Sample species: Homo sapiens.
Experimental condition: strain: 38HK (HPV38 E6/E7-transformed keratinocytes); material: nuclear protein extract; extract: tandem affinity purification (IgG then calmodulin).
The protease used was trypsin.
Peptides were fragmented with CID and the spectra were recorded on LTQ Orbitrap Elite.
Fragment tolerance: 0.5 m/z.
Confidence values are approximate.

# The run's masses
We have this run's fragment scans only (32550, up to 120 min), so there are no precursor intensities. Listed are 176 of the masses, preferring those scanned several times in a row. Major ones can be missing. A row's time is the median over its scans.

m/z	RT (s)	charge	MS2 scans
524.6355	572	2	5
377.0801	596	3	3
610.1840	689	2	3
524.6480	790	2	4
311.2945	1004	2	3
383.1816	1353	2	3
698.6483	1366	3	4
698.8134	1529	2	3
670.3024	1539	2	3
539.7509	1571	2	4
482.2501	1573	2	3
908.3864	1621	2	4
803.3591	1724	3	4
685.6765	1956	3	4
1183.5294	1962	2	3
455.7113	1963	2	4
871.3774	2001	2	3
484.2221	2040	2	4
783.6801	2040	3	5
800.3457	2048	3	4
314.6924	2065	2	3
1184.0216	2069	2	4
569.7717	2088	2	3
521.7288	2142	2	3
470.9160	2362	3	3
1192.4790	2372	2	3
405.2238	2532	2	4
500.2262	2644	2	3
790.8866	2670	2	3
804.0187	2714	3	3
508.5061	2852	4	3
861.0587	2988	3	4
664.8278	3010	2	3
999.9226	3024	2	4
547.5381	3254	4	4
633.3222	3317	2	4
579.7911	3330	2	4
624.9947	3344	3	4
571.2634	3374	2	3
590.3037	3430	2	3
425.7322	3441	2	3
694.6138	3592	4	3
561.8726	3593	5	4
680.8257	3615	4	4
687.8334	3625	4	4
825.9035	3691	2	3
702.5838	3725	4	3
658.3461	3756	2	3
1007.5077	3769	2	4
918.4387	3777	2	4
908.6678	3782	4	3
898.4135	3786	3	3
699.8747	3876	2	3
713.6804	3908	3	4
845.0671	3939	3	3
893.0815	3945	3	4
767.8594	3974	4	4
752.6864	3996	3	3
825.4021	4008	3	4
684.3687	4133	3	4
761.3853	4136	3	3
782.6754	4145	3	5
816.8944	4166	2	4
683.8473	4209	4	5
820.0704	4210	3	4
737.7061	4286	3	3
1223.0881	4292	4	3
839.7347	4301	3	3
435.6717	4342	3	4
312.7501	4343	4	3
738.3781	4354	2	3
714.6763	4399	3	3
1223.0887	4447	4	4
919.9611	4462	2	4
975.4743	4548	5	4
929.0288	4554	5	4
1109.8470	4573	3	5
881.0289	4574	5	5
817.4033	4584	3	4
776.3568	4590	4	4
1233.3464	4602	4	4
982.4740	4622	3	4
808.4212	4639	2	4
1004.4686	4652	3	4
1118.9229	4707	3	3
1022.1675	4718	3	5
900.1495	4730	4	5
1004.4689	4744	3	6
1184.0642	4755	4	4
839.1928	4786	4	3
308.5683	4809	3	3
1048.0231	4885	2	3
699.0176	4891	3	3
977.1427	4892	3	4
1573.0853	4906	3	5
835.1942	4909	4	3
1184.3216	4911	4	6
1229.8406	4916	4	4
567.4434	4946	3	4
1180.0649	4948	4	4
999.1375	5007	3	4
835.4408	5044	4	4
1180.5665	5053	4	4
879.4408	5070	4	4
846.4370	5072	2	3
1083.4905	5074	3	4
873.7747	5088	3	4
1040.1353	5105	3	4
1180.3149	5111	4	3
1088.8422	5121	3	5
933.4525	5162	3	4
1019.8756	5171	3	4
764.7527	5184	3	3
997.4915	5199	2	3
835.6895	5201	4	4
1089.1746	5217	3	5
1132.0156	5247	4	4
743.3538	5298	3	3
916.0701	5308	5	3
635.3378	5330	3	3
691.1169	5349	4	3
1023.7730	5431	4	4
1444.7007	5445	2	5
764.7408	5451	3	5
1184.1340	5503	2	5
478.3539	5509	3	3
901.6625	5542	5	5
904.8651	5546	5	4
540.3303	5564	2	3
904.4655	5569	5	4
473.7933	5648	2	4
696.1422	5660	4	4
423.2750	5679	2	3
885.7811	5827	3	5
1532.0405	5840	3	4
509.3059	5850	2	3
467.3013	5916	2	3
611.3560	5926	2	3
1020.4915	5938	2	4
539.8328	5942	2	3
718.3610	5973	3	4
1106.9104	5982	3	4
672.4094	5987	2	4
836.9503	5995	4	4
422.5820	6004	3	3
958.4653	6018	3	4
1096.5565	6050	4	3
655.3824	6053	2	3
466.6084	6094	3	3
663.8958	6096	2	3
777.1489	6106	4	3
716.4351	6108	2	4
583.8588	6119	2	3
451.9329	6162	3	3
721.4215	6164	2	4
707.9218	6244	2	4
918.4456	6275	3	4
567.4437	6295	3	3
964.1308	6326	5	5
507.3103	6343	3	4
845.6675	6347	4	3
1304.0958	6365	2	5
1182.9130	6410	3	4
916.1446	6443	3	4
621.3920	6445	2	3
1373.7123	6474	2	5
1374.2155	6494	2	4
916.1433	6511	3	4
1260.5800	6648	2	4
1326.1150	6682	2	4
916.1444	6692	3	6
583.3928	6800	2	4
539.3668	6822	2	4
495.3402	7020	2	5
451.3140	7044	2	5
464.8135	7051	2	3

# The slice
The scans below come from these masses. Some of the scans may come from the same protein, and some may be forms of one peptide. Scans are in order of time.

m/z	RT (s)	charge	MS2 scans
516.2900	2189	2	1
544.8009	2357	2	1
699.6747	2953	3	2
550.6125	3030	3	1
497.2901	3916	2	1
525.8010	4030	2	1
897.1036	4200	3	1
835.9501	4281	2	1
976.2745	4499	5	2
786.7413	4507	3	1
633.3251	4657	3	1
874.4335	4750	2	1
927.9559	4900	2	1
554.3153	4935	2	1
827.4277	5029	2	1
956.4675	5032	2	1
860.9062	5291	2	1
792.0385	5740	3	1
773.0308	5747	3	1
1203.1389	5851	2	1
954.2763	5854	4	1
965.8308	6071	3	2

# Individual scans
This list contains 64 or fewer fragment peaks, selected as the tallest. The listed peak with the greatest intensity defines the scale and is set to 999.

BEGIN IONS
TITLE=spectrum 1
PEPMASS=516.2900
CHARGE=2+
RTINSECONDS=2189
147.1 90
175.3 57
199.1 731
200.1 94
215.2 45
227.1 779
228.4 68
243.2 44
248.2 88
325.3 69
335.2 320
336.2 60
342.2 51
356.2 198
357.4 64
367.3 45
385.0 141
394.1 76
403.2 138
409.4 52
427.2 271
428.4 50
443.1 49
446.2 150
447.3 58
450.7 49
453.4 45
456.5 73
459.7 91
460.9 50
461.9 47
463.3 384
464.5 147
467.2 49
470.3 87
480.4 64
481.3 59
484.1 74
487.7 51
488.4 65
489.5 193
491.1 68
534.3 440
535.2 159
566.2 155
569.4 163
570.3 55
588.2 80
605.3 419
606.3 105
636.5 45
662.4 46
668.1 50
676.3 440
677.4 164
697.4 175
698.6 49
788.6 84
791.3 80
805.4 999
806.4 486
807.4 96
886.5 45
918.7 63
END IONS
Sequence: LLEAAAQSTK, 99%
Source protein: Plectin (PLEC, Q15149)
Peak assignments: 147.1 y1+; 199.1 a2+; 227.1 b2+; 248.2 y2+; 335.2 y3+; 356.2 b3+; 357.4 b3+ isotope; 403.2 y8++; 409.4 b4-H2O+; 427.2 b4+; 428.4 b4+ isotope; 446.2 y4-NH3+; 447.3 y4-NH3+ isotope; 459.7 y9++; 463.3 y4+; 470.3 a5+; 480.4 b5-H2O+; 534.3 y5+; 535.2 y5+ isotope; 569.4 b6+; 570.3 b6+ isotope; 605.3 y6+; 606.3 y6+ isotope; 676.3 y7+; 677.4 y7+ isotope; 697.4 b7+; 698.6 b7+ isotope; 805.4 y8+; 806.4 y8+ isotope

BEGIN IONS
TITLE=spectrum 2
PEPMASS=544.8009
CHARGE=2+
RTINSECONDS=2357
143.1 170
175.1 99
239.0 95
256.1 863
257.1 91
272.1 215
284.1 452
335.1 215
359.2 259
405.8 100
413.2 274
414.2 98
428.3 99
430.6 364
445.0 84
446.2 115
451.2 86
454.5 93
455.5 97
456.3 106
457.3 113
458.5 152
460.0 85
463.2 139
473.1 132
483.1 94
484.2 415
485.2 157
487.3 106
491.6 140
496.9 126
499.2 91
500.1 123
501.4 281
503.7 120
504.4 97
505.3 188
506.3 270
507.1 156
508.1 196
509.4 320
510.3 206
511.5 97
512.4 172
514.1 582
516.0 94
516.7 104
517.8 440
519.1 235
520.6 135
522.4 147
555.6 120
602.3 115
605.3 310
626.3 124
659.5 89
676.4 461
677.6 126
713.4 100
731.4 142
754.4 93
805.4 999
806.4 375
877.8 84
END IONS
Against scan 1, this peptide measures about 57.02 Da heavier. Recurring here: scan 1's y3+, y4+, y6+, y7+ and y8+. Moved by the same mass: that scan's b2+ to 284.1, b3+ to 413.2, b4+ to 484.2, b6+ to 626.3, b7+ to 754.4.
Sequence: [Carbamidomethyl]-LLEAAAQSTK, 85%
Source protein: Plectin (PLEC, Q15149)
Peak assignments: 143.1 a1+; 256.1 a2+; 284.1 b2+; 335.1 y3+; 413.2 b3+; 414.2 b3+ isotope; 446.2 y4-NH3+; 456.3 a4+; 463.2 y4+; 484.2 b4+; 485.2 b4+ isotope; 605.3 y6+; 626.3 b6+; 676.4 y7+; 677.6 y7+ isotope; 754.4 b7+; 805.4 y8+; 806.4 y8+ isotope

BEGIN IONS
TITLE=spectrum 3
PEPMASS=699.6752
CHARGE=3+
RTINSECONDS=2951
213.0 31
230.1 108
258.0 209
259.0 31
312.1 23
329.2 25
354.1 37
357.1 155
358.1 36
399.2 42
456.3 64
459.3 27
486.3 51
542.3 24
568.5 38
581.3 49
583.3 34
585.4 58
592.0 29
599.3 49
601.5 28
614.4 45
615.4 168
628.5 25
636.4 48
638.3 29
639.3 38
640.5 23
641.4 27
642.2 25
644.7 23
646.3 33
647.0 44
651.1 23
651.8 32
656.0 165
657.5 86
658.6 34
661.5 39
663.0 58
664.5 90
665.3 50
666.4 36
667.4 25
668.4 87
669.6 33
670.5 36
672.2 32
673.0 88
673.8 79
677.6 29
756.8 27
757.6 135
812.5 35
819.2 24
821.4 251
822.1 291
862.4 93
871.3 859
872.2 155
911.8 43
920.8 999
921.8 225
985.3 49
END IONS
Sequence: [Carbamidomethyl]-AEVVETTQVYTEEETRR, 85%
Source protein: Plectin (PLEC, Q15149)
Peak assignments: 230.1 a2+; 258.0 b2+; 357.1 b3+; 358.1 b3+ isotope; 456.3 b4+; 585.4 b5+; 592.0 y9++; 656.0 y10++; 668.4 b6-H2O+; 669.6 b6-H2O+ isotope; 821.4 y13++; 862.4 y14-H2O++ or y14-NH3++; 871.3 y14++; 920.8 y15++ or y7+; 985.3 y16++

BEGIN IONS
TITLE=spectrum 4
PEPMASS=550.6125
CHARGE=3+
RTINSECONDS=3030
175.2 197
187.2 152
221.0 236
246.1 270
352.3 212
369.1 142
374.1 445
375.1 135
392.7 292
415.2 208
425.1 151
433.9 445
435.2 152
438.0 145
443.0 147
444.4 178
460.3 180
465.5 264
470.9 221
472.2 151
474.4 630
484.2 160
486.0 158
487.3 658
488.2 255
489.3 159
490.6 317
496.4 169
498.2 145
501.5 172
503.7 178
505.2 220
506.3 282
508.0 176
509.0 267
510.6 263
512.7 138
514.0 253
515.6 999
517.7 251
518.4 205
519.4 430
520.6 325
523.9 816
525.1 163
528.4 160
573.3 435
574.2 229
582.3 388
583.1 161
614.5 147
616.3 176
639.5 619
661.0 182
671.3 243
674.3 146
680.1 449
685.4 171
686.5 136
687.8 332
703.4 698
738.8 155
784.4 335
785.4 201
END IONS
Sequence: [Carbamidomethyl]-ARQEELYSELQAR, 55%; or ARQEE[Carbamidomethyl]LYSELQAR, 5%; or ARQE[Carbamidomethyl]ELYSELQAR, 5%
Positional isomers that this scan does not fully resolve.
Source protein: Plectin (PLEC, Q15149), if the peptide is right
Peak assignments, assuming the first: 175.2 y1+; 246.1 y2+; 352.3 y6++; 374.1 y3+; 375.1 y3+ isotope; 392.7 b6++; 433.9 y7++; 474.4 b7++; 487.3 y4+; 488.2 y4+ isotope; 490.6 y8++; 517.7 b8++; 582.3 b9++; 616.3 y5+; 671.3 b5+; 703.4 y6+; 784.4 b6+; 785.4 b6+ isotope

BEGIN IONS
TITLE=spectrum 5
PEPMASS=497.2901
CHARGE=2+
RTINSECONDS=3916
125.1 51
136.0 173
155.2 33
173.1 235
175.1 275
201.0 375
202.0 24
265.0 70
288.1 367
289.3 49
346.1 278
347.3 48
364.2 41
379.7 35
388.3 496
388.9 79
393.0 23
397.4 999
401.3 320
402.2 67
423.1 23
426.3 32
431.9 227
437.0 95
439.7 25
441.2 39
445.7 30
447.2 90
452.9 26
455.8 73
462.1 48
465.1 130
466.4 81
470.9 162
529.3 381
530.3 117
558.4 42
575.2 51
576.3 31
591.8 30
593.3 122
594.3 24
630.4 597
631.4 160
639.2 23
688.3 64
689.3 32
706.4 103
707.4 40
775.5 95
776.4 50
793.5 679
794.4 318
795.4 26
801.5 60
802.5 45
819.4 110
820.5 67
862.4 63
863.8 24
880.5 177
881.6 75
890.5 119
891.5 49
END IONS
Sequence: LSYTQLLR, 99%
Source protein: Plectin (PLEC, Q15149)
Peak assignments: 136.0 Imm-Y; 173.1 a2+; 175.1 y1+; 201.0 b2+; 288.1 y2+; 346.1 b3-H2O+; 364.2 b3+; 397.4 y6++; 401.3 y3+; 402.2 y3+ isotope; 431.9 y7-H2O++; 447.2 b4-H2O+; 465.1 b4+; 529.3 y4+; 530.3 y4+ isotope; 575.2 b5-H2O+; 593.3 b5+; 594.3 b5+ isotope; 630.4 y5+; 631.4 y5+ isotope; 688.3 b6-H2O+; 706.4 b6+; 707.4 b6+ isotope; 775.5 y6-H2O+; 793.5 y6+; 794.4 y6+ isotope; 801.5 b7-H2O+; 819.4 b7+; 820.5 b7+ isotope; 862.4 y7-H2O+; 880.5 y7+; 881.6 y7+ isotope

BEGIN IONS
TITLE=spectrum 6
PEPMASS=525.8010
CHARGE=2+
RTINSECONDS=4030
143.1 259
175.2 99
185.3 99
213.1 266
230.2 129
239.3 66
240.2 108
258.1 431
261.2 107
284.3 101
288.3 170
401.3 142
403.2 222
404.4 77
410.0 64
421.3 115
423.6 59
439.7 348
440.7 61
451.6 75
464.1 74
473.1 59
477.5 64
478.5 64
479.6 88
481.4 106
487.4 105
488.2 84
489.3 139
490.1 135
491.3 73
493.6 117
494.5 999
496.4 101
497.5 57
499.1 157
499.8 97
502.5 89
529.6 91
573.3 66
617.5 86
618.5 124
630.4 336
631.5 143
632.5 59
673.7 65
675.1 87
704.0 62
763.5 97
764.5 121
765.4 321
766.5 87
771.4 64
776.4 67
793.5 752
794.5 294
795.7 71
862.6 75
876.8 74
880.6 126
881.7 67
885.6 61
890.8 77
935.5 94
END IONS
Compared with scan 5, the neutral mass is about 57.02 Da heavier. Shared peaks include scan 5's y1+, y2+, y3+, y5+, y6+ and y7+. Moved by the same mass: that scan's b2+ to 258.1, b3+ to 421.3, b6+ to 763.5.
Sequence: [Carbamidomethyl]-LSYTQLLR, 80%
Source protein: Plectin (PLEC, Q15149), if the peptide is right
Peak assignments: 175.2 y1+; 230.2 a2+; 240.2 b2-H2O+; 258.1 b2+; 288.3 y2+; 401.3 y3+; 403.2 b3-H2O+; 404.4 b3-H2O+ isotope; 421.3 b3+; 630.4 y5+; 631.5 y5+ isotope; 763.5 b6+; 776.4 y6-NH3+; 793.5 y6+; 794.5 y6+ isotope; 862.6 y7-H2O+; 880.6 y7+; 881.7 y7+ isotope

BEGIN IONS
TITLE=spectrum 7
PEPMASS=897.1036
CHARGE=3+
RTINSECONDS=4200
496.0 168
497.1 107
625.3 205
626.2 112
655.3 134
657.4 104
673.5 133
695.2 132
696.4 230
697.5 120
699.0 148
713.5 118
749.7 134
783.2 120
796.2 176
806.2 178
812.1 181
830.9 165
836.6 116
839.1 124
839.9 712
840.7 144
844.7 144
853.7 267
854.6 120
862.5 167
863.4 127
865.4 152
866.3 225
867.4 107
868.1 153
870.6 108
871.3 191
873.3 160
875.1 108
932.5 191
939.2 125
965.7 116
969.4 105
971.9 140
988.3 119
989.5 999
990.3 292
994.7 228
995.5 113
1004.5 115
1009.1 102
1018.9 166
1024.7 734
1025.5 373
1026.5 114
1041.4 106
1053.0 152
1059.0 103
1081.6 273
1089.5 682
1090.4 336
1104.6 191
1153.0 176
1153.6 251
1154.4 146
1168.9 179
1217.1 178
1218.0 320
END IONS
Sequence: QQQQEAWLSSASLQTAFQANHSTK, 90%
Source protein: GRB10-interacting GYF protein 1 (GIGYF1, O75420)
Peak assignments: 625.3 b5-NH3+; 626.2 b5-NH3+ isotope; 657.4 y6+; 796.2 y15++; 932.5 y8+; 1024.7 y19++; 1089.5 y20++; 1104.6 y10+; 1153.0 y21++; 1217.1 y22++

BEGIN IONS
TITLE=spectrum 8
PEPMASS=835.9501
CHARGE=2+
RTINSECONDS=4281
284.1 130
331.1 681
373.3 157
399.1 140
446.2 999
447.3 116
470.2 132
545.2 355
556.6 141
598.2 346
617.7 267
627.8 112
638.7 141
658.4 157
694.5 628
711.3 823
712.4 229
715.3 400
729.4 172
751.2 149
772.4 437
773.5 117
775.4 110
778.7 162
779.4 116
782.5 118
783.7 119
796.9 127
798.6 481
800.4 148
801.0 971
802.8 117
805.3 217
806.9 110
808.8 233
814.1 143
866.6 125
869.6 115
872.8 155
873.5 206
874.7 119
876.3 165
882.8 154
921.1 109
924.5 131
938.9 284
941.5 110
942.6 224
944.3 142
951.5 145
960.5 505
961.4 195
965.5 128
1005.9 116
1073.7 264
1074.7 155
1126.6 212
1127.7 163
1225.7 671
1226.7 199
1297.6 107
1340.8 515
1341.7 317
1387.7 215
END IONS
Sequence: [Carbamidomethyl]-LLDAQLSTGGIVDPSK, 75%
Source protein: Plectin (PLEC, Q15149), if the peptide is right
Peak assignments: 284.1 b2+; 331.1 y3+; 399.1 b3+; 446.2 y4+; 447.3 y4+ isotope; 470.2 b4+; 545.2 y5+; 598.2 b5+; 658.4 y6+; 694.5 y14++; 711.3 b6+; 712.4 b6+ isotope; 715.3 y7+; 772.4 y8+; 773.5 y8+ isotope; 798.6 b7+; 873.5 y9+; 960.5 y10+; 961.4 y10+ isotope; 1073.7 y11+; 1074.7 y11+ isotope; 1126.6 b11+; 1127.7 b11+ isotope; 1225.7 b12+; 1226.7 b12+ isotope; 1340.8 b13+; 1341.7 b13+ isotope; 1387.7 y14+

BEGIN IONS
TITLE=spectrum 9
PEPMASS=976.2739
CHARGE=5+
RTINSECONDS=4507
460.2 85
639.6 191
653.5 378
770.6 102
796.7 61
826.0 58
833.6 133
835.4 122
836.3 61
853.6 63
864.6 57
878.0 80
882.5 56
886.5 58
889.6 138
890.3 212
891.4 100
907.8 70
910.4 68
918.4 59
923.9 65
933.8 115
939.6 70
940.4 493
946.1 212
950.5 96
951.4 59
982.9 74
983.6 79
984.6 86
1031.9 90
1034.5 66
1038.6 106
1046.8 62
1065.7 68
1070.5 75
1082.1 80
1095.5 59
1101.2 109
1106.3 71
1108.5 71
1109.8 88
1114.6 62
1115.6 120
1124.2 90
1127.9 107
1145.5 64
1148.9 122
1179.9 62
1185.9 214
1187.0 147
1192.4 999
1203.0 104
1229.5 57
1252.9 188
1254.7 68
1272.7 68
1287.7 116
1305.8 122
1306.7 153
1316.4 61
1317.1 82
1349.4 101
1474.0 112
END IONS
Sequence: GNLEEENHHLLSQIQLLSQQNQMLLEQNMENKEQYHEEQK as its M+3 isotope, 55%
Source protein: Protein Daple (CCDC88C, Q9P219), if the peptide is right
Peak assignments: 833.6 y6+; 933.8 b24+++; 940.4 y22+++; 1095.5 y17++

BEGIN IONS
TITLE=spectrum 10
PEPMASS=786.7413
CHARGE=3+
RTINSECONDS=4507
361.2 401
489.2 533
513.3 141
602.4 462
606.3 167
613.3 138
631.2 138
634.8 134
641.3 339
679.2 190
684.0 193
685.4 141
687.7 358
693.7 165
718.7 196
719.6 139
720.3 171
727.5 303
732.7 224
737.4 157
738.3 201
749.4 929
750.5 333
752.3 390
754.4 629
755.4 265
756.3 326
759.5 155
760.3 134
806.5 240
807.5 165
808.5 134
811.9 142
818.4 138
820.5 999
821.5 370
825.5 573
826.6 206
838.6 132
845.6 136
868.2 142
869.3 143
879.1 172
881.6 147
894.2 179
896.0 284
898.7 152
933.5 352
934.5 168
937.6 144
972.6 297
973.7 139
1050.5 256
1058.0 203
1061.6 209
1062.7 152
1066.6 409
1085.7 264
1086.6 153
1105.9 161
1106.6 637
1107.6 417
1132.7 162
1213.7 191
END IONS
Sequence: no confident match

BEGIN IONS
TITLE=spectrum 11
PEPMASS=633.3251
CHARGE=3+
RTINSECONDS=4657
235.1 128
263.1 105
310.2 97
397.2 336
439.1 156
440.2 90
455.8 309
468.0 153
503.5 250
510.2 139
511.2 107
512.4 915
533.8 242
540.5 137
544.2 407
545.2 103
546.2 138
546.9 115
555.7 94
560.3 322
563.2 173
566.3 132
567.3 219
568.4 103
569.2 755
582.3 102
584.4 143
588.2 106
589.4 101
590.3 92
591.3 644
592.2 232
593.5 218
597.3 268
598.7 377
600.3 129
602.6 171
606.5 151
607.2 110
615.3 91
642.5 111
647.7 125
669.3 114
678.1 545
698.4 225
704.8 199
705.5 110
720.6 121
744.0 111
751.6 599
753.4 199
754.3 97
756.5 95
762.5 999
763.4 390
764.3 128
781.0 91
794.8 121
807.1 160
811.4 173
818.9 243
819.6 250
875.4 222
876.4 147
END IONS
Sequence: HAFPLSNGQALFAFSYK, 99%
Source protein: Phosphatidylinositol-3-phosphate phosphatase MTMR1 (MTMR1, Q13613)
Peak assignments: 310.2 y2+; 397.2 y3+; 512.4 b10++; 544.2 y4+; 545.2 y4+ isotope; 566.3 b5+ or y10++; 569.2 b11++; 597.3 y5-H2O+; 615.3 y5+; 642.5 b12++; 678.1 b13++; 751.6 b14++; 762.5 y6+; 763.4 y6+ isotope; 794.8 b15++; 875.4 y7+

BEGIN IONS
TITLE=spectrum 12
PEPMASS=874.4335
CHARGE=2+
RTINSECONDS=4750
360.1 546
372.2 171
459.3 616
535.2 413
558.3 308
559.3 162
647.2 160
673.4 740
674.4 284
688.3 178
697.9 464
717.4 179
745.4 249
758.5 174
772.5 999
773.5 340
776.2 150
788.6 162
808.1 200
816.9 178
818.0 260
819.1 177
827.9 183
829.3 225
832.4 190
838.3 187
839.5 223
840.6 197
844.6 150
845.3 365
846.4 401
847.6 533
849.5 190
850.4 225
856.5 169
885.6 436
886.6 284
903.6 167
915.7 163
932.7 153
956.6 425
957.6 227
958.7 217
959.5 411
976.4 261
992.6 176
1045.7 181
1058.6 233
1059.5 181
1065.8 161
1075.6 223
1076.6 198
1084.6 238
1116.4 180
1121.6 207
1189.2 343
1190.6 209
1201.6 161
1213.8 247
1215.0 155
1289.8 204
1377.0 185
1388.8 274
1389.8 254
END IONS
Sequence: [Carbamidomethyl]-GFGTDEQAIVDVVANR, 50%; or GFGTD[Carbamidomethyl]EQAIVDVVANR, 5%
Positional isomers that this scan does not fully resolve.
Source protein: Annexin A7 (ANXA7, P20073), if the peptide is right
Peak assignments, assuming the first: 360.1 y3+; 459.3 y4+; 535.2 b5+; 558.3 y5+; 673.4 y6+; 674.4 y6+ isotope; 772.5 y7+; 773.5 y7+ isotope; 845.3 b8-H2O+; 846.4 b8-NH3+; 885.6 y8+; 886.6 y8+ isotope; 956.6 y9+; 957.6 y9+ isotope; 976.4 b9+; 1058.6 b10-NH3+; 1059.5 b10-NH3+ isotope; 1075.6 b10+; 1084.6 y10+; 1190.6 b11+; 1213.8 y11+; 1215.0 y11+ isotope; 1388.8 b13+; 1389.8 b13+ isotope

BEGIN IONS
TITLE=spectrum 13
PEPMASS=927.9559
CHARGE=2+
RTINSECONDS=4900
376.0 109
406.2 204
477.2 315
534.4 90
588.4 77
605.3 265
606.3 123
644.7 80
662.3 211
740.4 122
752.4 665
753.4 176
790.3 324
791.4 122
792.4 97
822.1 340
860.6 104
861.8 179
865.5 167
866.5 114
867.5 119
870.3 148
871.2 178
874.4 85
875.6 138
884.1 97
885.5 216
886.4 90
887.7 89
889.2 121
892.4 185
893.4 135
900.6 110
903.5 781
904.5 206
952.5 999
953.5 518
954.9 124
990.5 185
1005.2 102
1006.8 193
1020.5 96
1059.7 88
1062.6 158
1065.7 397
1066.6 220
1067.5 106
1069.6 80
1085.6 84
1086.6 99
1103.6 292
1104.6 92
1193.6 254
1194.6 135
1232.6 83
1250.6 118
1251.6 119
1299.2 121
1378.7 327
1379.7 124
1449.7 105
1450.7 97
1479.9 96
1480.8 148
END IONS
Sequence: DPYTGQQISLFQAMQK, 99%
Source protein: Plectin (PLEC, Q15149) (or a close relative)
Peak assignments: 406.2 y3+; 477.2 b4+ or y4+; 534.4 b5+; 605.3 y5+; 606.3 y5+ isotope; 662.3 b6+; 740.4 y13++; 752.4 y6+; 753.4 y6+ isotope; 790.3 b7+; 791.4 b7+ isotope; 822.1 y14++; 865.5 y7+; 866.5 y7+ isotope; 885.5 b8-H2O+; 903.5 b8+; 904.5 b8+ isotope; 952.5 y8+; 953.5 y8+ isotope; 990.5 b9+; 1065.7 y9+; 1066.6 y9+ isotope; 1085.6 b10-H2O+; 1086.6 b10-NH3+; 1103.6 b10+; 1104.6 b10+ isotope; 1193.6 y10+; 1194.6 y10+ isotope; 1232.6 b11-H2O+; 1250.6 b11+; 1378.7 y12+; 1379.7 y12+ isotope; 1449.7 b13+; 1450.7 b13+ isotope; 1479.9 y13+

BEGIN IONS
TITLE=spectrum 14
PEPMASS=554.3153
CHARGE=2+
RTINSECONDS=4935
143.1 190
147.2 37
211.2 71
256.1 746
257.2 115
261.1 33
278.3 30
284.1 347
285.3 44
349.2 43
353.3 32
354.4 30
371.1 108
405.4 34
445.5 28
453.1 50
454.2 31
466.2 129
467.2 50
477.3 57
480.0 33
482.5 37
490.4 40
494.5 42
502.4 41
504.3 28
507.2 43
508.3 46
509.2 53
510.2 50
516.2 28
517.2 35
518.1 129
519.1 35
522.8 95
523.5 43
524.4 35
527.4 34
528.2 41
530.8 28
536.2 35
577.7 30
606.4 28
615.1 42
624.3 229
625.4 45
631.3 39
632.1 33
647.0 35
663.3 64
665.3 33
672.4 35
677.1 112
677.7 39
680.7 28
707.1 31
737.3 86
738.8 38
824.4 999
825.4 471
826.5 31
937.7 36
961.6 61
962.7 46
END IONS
Sequence: [Carbamidomethyl]-LISLFQAMK, 85%
Source protein: Plectin (PLEC, Q15149)
Peak assignments: 143.1 a1+; 147.2 y1+; 256.1 a2+; 261.1 y2-NH3+; 284.1 b2+; 349.2 y3+; 371.1 b3+; 466.2 b4-H2O+; 467.2 b4-H2O+ isotope; 477.3 y4+; 624.3 y5+; 625.4 y5+ isotope; 631.3 b5+; 737.3 y6+; 824.4 y7+; 825.4 y7+ isotope

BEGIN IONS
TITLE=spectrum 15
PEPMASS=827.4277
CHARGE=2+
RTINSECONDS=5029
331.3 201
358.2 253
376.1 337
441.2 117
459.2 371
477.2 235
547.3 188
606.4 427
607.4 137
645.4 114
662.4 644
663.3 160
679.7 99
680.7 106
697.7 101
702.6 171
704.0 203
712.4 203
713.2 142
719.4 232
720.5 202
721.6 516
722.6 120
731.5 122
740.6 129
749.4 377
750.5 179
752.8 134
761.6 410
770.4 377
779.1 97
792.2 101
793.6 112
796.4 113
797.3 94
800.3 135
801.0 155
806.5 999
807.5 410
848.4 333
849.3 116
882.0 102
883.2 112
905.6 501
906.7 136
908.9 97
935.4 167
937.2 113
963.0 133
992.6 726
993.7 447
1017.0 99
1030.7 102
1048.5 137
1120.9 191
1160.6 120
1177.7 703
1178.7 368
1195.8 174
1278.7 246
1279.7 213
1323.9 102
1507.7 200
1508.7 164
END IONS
Sequence: DPYTGQSVSLFQALK, 99%
Source protein: Plectin (PLEC, Q15149)
Peak assignments: 331.3 y3+; 358.2 b3-H2O+; 376.1 b3+; 459.2 y4+ or b4-H2O+; 477.2 b4+; 606.4 y5+; 607.4 y5+ isotope; 645.4 b6-NH3+; 662.4 b6+; 663.3 b6+ isotope; 719.4 y6+; 721.6 y13++; 749.4 b7+; 750.5 b7+ isotope; 806.5 y7+; 807.5 y7+ isotope; 848.4 b8+; 849.3 b8+ isotope; 905.6 y8+; 906.7 y8+ isotope; 935.4 b9+; 992.6 y9+; 993.7 y9+ isotope; 1048.5 b10+; 1160.6 y11-NH3+; 1177.7 y11+; 1178.7 y11+ isotope; 1195.8 b11+; 1278.7 y12+; 1279.7 y12+ isotope; 1507.7 b14+; 1508.7 b14+ isotope

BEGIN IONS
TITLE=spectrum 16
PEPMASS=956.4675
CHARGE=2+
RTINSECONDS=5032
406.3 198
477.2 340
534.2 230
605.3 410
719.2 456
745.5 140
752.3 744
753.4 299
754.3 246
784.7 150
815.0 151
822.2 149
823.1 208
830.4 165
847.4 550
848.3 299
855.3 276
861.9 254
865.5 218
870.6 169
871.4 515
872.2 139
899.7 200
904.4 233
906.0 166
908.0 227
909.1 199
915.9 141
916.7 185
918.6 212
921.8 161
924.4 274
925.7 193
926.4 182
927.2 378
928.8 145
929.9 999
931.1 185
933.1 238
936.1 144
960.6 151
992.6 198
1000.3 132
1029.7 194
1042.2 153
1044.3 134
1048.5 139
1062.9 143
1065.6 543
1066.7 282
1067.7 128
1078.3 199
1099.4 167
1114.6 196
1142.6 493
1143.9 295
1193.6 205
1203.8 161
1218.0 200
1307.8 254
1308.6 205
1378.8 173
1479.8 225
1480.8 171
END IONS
Compared with scan 13, this peptide measures about 57.02 Da heavier. Recurring here: that scan's y5+, y6+, y7+, y9+, y10+, y12+, y13+ and y14++. Shifted by that mass: scan 13's b6+ to 719.2, b7+ to 847.4, b8+ to 960.6, b11+ to 1307.8.
Sequence: [Carbamidomethyl]-DPYTGQQISLFQAMQK, 85%
Source protein: Plectin (PLEC, Q15149) (or a close relative)
Peak assignments: 406.3 y3+; 477.2 y4+; 534.2 b4+; 605.3 y5+; 719.2 b6+; 752.3 y6+; 753.4 y6+ isotope; 822.2 y14++; 830.4 b7-NH3+; 847.4 b7+; 848.3 b7+ isotope; 865.5 y7+; 870.6 y15++; 960.6 b8+; 1065.6 y9+; 1066.7 y9+ isotope; 1142.6 b10-H2O+; 1193.6 y10+; 1307.8 b11+; 1308.6 b11+ isotope; 1378.8 y12+; 1479.8 y13+; 1480.8 y13+ isotope

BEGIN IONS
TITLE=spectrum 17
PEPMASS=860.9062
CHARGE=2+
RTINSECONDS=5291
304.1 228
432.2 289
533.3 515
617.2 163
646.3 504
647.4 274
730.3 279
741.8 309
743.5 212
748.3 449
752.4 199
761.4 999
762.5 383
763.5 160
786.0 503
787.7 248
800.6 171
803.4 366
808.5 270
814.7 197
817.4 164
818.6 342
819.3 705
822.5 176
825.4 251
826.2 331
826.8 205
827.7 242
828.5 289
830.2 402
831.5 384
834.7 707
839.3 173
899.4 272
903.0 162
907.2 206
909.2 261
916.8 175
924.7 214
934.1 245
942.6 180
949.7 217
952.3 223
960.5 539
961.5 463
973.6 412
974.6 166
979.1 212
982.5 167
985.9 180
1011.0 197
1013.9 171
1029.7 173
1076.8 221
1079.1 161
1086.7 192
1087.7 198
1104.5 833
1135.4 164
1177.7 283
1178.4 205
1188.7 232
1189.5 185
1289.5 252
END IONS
Sequence: DEC[Carbamidomethyl]TELIVDLTQER, 99%
Source protein: Protein Daple (CCDC88C, Q9P219)
Peak assignments: 304.1 y2+; 432.2 y3+; 533.3 y4+; 617.2 b5-H2O+; 646.3 y5+; 647.4 y5+ isotope; 730.3 b6-H2O+; 748.3 b6+; 761.4 y6+; 762.5 y6+ isotope; 803.4 y13++; 960.5 b8+; 973.6 y8+; 974.6 y8+ isotope; 1086.7 y9+; 1188.7 b10+; 1189.5 b10+ isotope; 1289.5 b11+

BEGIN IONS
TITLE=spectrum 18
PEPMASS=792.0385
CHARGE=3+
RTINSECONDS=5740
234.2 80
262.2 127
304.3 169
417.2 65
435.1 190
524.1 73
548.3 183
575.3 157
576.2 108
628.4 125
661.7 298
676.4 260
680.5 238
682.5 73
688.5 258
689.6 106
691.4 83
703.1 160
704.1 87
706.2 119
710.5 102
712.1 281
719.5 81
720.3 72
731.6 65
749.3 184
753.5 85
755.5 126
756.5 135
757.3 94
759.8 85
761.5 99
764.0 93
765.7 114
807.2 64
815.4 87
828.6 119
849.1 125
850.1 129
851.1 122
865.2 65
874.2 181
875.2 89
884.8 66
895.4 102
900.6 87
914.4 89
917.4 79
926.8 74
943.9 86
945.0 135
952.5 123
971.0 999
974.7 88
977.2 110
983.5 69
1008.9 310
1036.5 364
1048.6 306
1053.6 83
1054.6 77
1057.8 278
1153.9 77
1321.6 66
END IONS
Sequence: [Carbamidomethyl]-GFFDPNTEENLTYLQLMER, 65%
Source protein: Plectin (PLEC, Q15149), if the peptide is right
Peak assignments: 234.2 a2+; 262.2 b2+; 304.3 y2+; 417.2 y3-H2O+; 435.1 y3+; 524.1 b4+; 548.3 y4+; 676.4 y5+; 712.1 b12++; 850.1 b14++; 952.5 y7+; 974.7 y16-H2O++; 983.5 y16++; 1053.6 y8+; 1321.6 b11+

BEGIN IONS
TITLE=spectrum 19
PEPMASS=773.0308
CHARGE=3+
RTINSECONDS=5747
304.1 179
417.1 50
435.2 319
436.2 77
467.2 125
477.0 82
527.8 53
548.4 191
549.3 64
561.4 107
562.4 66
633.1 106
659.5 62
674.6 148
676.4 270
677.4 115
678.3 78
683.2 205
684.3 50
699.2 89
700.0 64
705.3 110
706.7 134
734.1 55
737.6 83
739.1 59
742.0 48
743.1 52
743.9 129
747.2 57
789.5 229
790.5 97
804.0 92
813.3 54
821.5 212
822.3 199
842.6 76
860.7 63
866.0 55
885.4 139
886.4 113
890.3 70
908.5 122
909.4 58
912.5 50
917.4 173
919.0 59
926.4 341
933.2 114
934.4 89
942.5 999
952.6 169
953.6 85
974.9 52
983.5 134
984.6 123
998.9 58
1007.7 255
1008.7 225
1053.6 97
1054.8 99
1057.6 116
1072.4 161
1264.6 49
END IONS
Sequence: GFFDPNTEENLTYLQLMER, 99%
Source protein: Plectin (PLEC, Q15149)
Peak assignments: 304.1 y2+; 435.2 y3+; 436.2 y3+ isotope; 467.2 b4+; 477.0 y7++; 548.4 y4+; 549.3 y4+ isotope; 633.1 b11++; 676.4 y5+; 677.4 y5+ isotope; 683.2 b12++; 705.3 y11++; 789.5 y6+; 790.5 y6+ isotope; 821.5 b14++; 885.4 b15++; 908.5 b8+; 909.4 b8+ isotope; 926.4 y15++; 933.2 b16-H2O++; 952.6 y7+; 953.6 y7+ isotope; 983.5 y16++; 1007.7 b17++; 1053.6 y8+; 1072.4 b18++; 1264.6 b11+

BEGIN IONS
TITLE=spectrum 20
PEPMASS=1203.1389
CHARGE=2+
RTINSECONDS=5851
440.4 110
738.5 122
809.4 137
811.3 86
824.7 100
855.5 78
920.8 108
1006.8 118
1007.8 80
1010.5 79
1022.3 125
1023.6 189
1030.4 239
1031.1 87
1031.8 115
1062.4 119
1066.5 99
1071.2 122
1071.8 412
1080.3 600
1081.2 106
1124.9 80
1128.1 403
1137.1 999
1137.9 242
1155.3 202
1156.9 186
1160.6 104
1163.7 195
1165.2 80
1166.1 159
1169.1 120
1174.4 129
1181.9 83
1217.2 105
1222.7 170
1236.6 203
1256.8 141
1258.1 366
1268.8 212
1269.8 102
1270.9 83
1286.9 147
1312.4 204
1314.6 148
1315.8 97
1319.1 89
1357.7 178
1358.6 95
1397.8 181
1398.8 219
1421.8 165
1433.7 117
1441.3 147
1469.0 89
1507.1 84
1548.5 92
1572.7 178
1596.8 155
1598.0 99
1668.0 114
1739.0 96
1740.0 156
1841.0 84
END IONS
Sequence: GIIRPGTAFELLEAQAATGYVID, 99%
Source protein: Plectin (PLEC, Q15149)
Peak assignments: 440.4 b4+; 738.5 y7+ or a8+; 809.4 y8+; 1080.3 b21++; 1137.1 b22++; 1268.8 b12+; 1269.8 b12+ isotope; 1397.8 b13+; 1469.0 b14+; 1596.8 b15+; 1598.0 b15+ isotope; 1668.0 b16+; 1739.0 b17+

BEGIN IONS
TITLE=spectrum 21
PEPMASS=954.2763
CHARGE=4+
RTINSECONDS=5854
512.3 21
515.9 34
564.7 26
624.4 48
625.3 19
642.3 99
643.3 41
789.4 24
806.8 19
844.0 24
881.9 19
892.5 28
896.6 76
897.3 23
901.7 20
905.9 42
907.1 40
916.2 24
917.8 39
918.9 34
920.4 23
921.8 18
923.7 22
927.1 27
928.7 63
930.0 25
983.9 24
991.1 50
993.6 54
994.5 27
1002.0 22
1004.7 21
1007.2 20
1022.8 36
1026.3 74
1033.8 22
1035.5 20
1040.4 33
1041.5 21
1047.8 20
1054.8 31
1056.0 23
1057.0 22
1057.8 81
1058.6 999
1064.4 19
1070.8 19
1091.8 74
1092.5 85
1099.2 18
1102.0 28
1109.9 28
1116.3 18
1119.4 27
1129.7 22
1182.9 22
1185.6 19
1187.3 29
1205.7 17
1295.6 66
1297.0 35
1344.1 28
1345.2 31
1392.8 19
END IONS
Sequence: AALGDLTPPPPPPPQQQQQQLTAFLQQLQALKPPR as its M+1 isotope, 40%; or AALGDLTPPPPPPPQQQQQQLTAFLQQLQ[Deamidated]ALKPPR, 25%; or AALGDLTPPPPPPPQQQQQQLTAFLQQ[Deamidated]LQALKPPR, 10%; or AALGDLTPPPPPPPQQQQQQLTAFLQ[Deamidated]QLQALKPPR, 10%
The extra dalton could be deamidation or an isotope peak.
Source protein: GRB10-interacting GYF protein 1 (GIGYF1, O75420)
Peak assignments, assuming the first: 624.4 b7-H2O+; 625.3 b7-H2O+ isotope; 642.3 b7+; 643.3 b7+ isotope; 1054.8 y18++; 1057.8 y28+++

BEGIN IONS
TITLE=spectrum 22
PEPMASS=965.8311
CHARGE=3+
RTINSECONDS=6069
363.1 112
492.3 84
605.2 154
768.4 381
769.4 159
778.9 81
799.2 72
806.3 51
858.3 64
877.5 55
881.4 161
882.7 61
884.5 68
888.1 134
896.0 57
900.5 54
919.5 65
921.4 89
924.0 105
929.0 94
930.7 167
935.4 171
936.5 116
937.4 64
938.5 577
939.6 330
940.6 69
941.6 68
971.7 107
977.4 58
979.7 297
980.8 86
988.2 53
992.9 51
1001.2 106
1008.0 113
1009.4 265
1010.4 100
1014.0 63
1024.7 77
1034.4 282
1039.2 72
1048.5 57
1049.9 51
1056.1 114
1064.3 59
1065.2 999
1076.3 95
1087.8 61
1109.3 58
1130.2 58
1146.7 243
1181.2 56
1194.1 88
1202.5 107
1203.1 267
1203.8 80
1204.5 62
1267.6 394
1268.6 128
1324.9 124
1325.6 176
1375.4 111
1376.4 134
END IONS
Sequence: DLSELGSVRTLLQGSGC[Carbamidomethyl]LAGIYLEDTK, 99%
Source protein: Plectin (PLEC, Q15149)
Peak assignments: 363.1 y3+; 492.3 y4+; 605.2 y5+; 768.4 y6+; 769.4 y6+ isotope; 778.9 b15++; 806.3 y15++; 881.4 y7+; 919.5 y17++; 921.4 y8-NH3+; 935.4 b18-NH3++ or b18-H2O++; 938.5 y8+; 939.6 y8+ isotope; 979.7 b19++; 1008.0 b20++; 1009.4 y9+; 1010.4 y9+ isotope; 1048.5 y19++; 1064.3 b21++; 1203.1 b23++; 1267.6 b24++ or b12-NH3+; 1325.6 y25-NH3++ or y25-H2O++; 1375.4 b26++

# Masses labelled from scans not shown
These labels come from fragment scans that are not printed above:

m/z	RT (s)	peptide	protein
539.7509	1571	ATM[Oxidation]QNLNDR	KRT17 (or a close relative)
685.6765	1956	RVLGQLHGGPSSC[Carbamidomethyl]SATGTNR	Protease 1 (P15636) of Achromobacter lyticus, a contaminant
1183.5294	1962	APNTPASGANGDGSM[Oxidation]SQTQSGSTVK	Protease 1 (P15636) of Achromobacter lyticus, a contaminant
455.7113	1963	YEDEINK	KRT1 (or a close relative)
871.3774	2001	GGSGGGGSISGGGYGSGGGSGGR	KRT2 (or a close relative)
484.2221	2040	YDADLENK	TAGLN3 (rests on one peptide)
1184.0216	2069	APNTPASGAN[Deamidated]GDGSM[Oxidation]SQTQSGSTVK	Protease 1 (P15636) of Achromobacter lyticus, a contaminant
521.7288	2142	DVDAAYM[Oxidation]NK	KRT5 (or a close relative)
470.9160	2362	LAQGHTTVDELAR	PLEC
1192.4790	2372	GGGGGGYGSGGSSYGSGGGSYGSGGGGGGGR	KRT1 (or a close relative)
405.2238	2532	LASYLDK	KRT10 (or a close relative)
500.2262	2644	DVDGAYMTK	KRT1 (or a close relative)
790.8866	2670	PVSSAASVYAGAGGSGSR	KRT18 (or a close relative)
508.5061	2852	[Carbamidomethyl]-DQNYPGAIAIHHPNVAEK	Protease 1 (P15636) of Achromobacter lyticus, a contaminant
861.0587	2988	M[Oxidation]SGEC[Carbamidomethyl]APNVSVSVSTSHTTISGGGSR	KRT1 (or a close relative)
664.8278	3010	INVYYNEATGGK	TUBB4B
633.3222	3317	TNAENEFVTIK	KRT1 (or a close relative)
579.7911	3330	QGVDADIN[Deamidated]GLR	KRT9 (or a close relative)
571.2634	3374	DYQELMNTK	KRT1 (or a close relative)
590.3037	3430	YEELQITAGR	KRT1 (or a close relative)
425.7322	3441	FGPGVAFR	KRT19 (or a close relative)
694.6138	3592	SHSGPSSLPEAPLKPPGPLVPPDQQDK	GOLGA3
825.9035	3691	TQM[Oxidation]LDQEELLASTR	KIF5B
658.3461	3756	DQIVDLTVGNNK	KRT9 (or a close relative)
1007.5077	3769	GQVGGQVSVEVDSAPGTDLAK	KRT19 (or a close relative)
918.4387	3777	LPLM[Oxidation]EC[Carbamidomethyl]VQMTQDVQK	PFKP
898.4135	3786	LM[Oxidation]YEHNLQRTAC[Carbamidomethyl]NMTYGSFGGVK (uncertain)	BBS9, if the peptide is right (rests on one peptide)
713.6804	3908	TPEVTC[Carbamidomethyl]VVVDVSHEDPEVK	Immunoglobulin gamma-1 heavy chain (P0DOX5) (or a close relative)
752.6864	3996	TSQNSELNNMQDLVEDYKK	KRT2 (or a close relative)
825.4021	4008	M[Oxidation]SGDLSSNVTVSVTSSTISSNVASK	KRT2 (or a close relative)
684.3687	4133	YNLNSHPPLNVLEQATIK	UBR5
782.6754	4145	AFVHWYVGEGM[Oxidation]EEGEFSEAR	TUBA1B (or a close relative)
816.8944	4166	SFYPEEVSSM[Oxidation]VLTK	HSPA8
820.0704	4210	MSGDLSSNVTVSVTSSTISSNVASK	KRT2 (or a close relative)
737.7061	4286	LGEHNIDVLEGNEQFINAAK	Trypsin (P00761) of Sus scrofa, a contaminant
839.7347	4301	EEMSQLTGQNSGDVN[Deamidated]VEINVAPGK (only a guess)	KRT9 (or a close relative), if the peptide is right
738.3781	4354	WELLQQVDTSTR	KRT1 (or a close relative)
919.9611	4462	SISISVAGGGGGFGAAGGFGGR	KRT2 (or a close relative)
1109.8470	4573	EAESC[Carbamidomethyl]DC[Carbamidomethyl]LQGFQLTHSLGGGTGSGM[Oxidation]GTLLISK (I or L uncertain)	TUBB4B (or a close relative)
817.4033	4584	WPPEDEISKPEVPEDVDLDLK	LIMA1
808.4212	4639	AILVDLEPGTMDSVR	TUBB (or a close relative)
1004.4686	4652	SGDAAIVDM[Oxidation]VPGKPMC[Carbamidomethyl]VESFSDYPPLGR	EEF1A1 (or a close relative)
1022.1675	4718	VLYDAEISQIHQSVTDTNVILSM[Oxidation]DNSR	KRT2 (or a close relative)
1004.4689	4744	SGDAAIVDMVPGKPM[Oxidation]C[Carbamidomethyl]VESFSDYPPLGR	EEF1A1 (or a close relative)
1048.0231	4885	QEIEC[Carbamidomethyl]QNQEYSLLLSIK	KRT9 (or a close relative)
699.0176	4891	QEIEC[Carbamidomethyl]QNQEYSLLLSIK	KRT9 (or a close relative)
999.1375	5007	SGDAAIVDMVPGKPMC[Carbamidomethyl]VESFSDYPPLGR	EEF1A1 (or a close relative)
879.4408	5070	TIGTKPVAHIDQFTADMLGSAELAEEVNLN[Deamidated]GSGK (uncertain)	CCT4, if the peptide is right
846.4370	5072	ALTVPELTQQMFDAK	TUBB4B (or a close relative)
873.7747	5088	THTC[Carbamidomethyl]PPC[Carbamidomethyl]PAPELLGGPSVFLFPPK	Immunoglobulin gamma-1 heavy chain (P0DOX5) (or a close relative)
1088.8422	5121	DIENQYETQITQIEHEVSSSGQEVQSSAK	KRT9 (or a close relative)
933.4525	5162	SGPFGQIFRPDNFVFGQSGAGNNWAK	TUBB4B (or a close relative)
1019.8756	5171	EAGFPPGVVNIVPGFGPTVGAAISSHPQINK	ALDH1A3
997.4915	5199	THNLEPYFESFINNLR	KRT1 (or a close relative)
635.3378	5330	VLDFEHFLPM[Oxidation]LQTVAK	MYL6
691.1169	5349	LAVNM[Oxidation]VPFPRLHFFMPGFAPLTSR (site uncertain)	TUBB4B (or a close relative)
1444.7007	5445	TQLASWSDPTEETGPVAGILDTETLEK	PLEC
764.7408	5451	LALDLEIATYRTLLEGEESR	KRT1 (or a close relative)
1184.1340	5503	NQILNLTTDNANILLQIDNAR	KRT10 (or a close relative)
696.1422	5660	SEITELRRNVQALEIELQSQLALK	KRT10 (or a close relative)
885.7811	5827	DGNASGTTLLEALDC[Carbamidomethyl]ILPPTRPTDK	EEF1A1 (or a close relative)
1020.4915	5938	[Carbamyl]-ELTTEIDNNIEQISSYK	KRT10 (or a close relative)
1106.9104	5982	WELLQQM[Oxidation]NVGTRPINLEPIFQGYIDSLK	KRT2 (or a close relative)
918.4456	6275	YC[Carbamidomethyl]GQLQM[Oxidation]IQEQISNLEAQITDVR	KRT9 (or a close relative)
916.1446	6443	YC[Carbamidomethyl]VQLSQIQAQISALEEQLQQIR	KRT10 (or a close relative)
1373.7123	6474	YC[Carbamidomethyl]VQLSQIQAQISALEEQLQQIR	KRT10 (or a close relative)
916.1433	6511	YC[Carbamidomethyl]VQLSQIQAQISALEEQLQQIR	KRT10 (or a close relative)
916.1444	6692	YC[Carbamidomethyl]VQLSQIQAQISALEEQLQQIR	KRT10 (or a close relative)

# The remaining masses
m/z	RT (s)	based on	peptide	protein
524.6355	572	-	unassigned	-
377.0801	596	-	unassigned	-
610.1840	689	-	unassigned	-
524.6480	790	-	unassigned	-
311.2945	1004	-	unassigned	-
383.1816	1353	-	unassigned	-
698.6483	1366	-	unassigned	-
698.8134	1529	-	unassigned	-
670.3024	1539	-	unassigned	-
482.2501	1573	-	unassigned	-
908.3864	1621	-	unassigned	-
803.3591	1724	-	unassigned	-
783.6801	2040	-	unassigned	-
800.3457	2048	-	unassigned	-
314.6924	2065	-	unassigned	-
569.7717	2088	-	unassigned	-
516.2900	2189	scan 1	LLEAAAQSTK	PLEC
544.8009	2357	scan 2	[Carbamidomethyl]-LLEAAAQSTK	PLEC
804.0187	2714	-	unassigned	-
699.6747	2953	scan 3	[Carbamidomethyl]-AEVVETTQVYTEEETRR	PLEC
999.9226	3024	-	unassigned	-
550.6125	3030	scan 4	[Carbamidomethyl]-ARQEELYSELQAR (uncertain)	PLEC, if the peptide is right
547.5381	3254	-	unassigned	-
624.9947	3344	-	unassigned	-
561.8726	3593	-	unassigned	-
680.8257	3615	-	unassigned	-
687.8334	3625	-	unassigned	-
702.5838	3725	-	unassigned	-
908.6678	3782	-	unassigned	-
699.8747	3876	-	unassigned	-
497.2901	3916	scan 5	LSYTQLLR	PLEC
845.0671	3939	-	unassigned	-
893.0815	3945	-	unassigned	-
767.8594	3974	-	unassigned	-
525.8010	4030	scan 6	[Carbamidomethyl]-LSYTQLLR (uncertain)	PLEC, if the peptide is right
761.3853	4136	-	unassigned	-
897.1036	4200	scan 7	QQQQEAWLSSASLQTAFQANHSTK	GIGYF1
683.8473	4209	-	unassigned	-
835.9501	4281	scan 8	[Carbamidomethyl]-LLDAQLSTGGIVDPSK (uncertain)	PLEC, if the peptide is right
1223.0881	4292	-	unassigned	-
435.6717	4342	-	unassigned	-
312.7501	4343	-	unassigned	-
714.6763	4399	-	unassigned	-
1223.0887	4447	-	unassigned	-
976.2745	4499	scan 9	GNLEEENHHLLSQIQLLSQQNQMLLEQNMENKEQYHEEQK as its M+3 isotope (uncertain)	CCDC88C, if the peptide is right
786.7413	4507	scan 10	unassigned	-
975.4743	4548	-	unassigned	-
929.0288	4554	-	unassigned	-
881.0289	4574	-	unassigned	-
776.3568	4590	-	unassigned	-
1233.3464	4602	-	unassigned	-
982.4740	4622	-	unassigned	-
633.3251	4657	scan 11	HAFPLSNGQALFAFSYK	MTMR1
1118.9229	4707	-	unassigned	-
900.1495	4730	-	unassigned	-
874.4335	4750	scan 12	[Carbamidomethyl]-GFGTDEQAIVDVVANR (uncertain)	ANXA7, if the peptide is right
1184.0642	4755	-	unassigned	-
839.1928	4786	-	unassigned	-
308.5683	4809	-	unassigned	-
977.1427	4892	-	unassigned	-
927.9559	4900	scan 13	DPYTGQQISLFQAMQK	PLEC (or a close relative)
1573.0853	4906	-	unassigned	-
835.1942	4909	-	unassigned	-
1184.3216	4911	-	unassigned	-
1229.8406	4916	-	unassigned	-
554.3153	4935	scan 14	[Carbamidomethyl]-LISLFQAMK	PLEC
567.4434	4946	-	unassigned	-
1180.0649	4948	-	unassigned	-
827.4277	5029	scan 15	DPYTGQSVSLFQALK	PLEC
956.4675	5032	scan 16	[Carbamidomethyl]-DPYTGQQISLFQAMQK	PLEC (or a close relative)
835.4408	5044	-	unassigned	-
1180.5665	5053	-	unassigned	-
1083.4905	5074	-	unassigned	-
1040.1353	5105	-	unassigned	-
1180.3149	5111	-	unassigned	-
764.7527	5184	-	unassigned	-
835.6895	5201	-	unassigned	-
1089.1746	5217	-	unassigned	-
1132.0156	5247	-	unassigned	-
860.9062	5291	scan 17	DEC[Carbamidomethyl]TELIVDLTQER	CCDC88C
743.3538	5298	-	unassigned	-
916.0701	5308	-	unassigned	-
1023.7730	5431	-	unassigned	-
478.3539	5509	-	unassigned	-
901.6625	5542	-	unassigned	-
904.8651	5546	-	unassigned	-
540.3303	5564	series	likely an ethoxylated polymer, one of a series 44.026 Da apart in neutral mass	-
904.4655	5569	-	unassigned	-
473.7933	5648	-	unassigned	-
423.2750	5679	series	likely an ethoxylated polymer, one of a series 44.026 Da apart in neutral mass	-
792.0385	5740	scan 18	[Carbamidomethyl]-GFFDPNTEENLTYLQLMER (uncertain)	PLEC, if the peptide is right
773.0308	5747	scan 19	GFFDPNTEENLTYLQLMER	PLEC
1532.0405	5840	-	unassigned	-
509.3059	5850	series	likely an ethoxylated polymer, one of a series 44.026 Da apart in neutral mass	-
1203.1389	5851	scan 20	GIIRPGTAFELLEAQAATGYVID	PLEC
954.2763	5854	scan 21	AALGDLTPPPPPPPQQQQQQLTAFLQQLQALKPPR as its M+1 isotope (uncertain)	GIGYF1
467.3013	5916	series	likely an ethoxylated polymer, one of a series 44.026 Da apart in neutral mass	-
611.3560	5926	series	likely an ethoxylated polymer, one of a series 44.026 Da apart in neutral mass	-
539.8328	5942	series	likely an ethoxylated polymer, one of a series 44.026 Da apart in neutral mass	-
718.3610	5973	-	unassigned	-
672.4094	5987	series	likely an ethoxylated polymer, one of a series 44.026 Da apart in neutral mass	-
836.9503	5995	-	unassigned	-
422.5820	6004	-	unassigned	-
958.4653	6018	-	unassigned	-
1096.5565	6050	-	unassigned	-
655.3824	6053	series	likely an ethoxylated polymer, one of a series 44.026 Da apart in neutral mass	-
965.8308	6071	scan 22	DLSELGSVRTLLQGSGC[Carbamidomethyl]LAGIYLEDTK	PLEC
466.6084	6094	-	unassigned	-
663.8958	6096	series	likely an ethoxylated polymer, one of a series 44.026 Da apart in neutral mass	-
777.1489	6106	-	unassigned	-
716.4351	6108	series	likely an ethoxylated polymer, one of a series 44.026 Da apart in neutral mass	-
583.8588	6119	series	likely an ethoxylated polymer, one of a series 44.026 Da apart in neutral mass	-
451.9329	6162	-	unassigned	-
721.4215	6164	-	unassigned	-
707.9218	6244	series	likely an ethoxylated polymer, one of a series 44.026 Da apart in neutral mass	-
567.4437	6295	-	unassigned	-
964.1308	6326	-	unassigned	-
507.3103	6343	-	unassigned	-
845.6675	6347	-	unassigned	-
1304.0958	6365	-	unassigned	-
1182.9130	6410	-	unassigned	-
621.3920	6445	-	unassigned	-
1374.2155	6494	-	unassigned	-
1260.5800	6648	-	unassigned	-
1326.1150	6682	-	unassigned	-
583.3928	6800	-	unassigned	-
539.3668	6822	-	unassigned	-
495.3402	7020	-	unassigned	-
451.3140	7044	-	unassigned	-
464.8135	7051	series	likely an ethoxylated polymer, one of a series 44.026 Da apart in neutral mass	-

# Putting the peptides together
- Scans 1, 2, 3, 5, 13, 14, 15, 16, 19, 20 and 22: 9 peptides of Plectin (PLEC, Q15149). These scans cover residues 2916-2931, 3244-3258, 3477-3503, 3686-3702, 3992-3999, 4093-4115, 4159-4167, 4226-4244 and 4600-4609 of its 4684 residues. 1 of the peptides could also come from a close relative. Scans 4, 6, 8 and 18 may belong here too.
- Scans 7 and 21: 2 peptides of GRB10-interacting GYF protein 1 (GIGYF1, O75420). These scans cover residues 589-623 and 972-995 of its 1035 residues.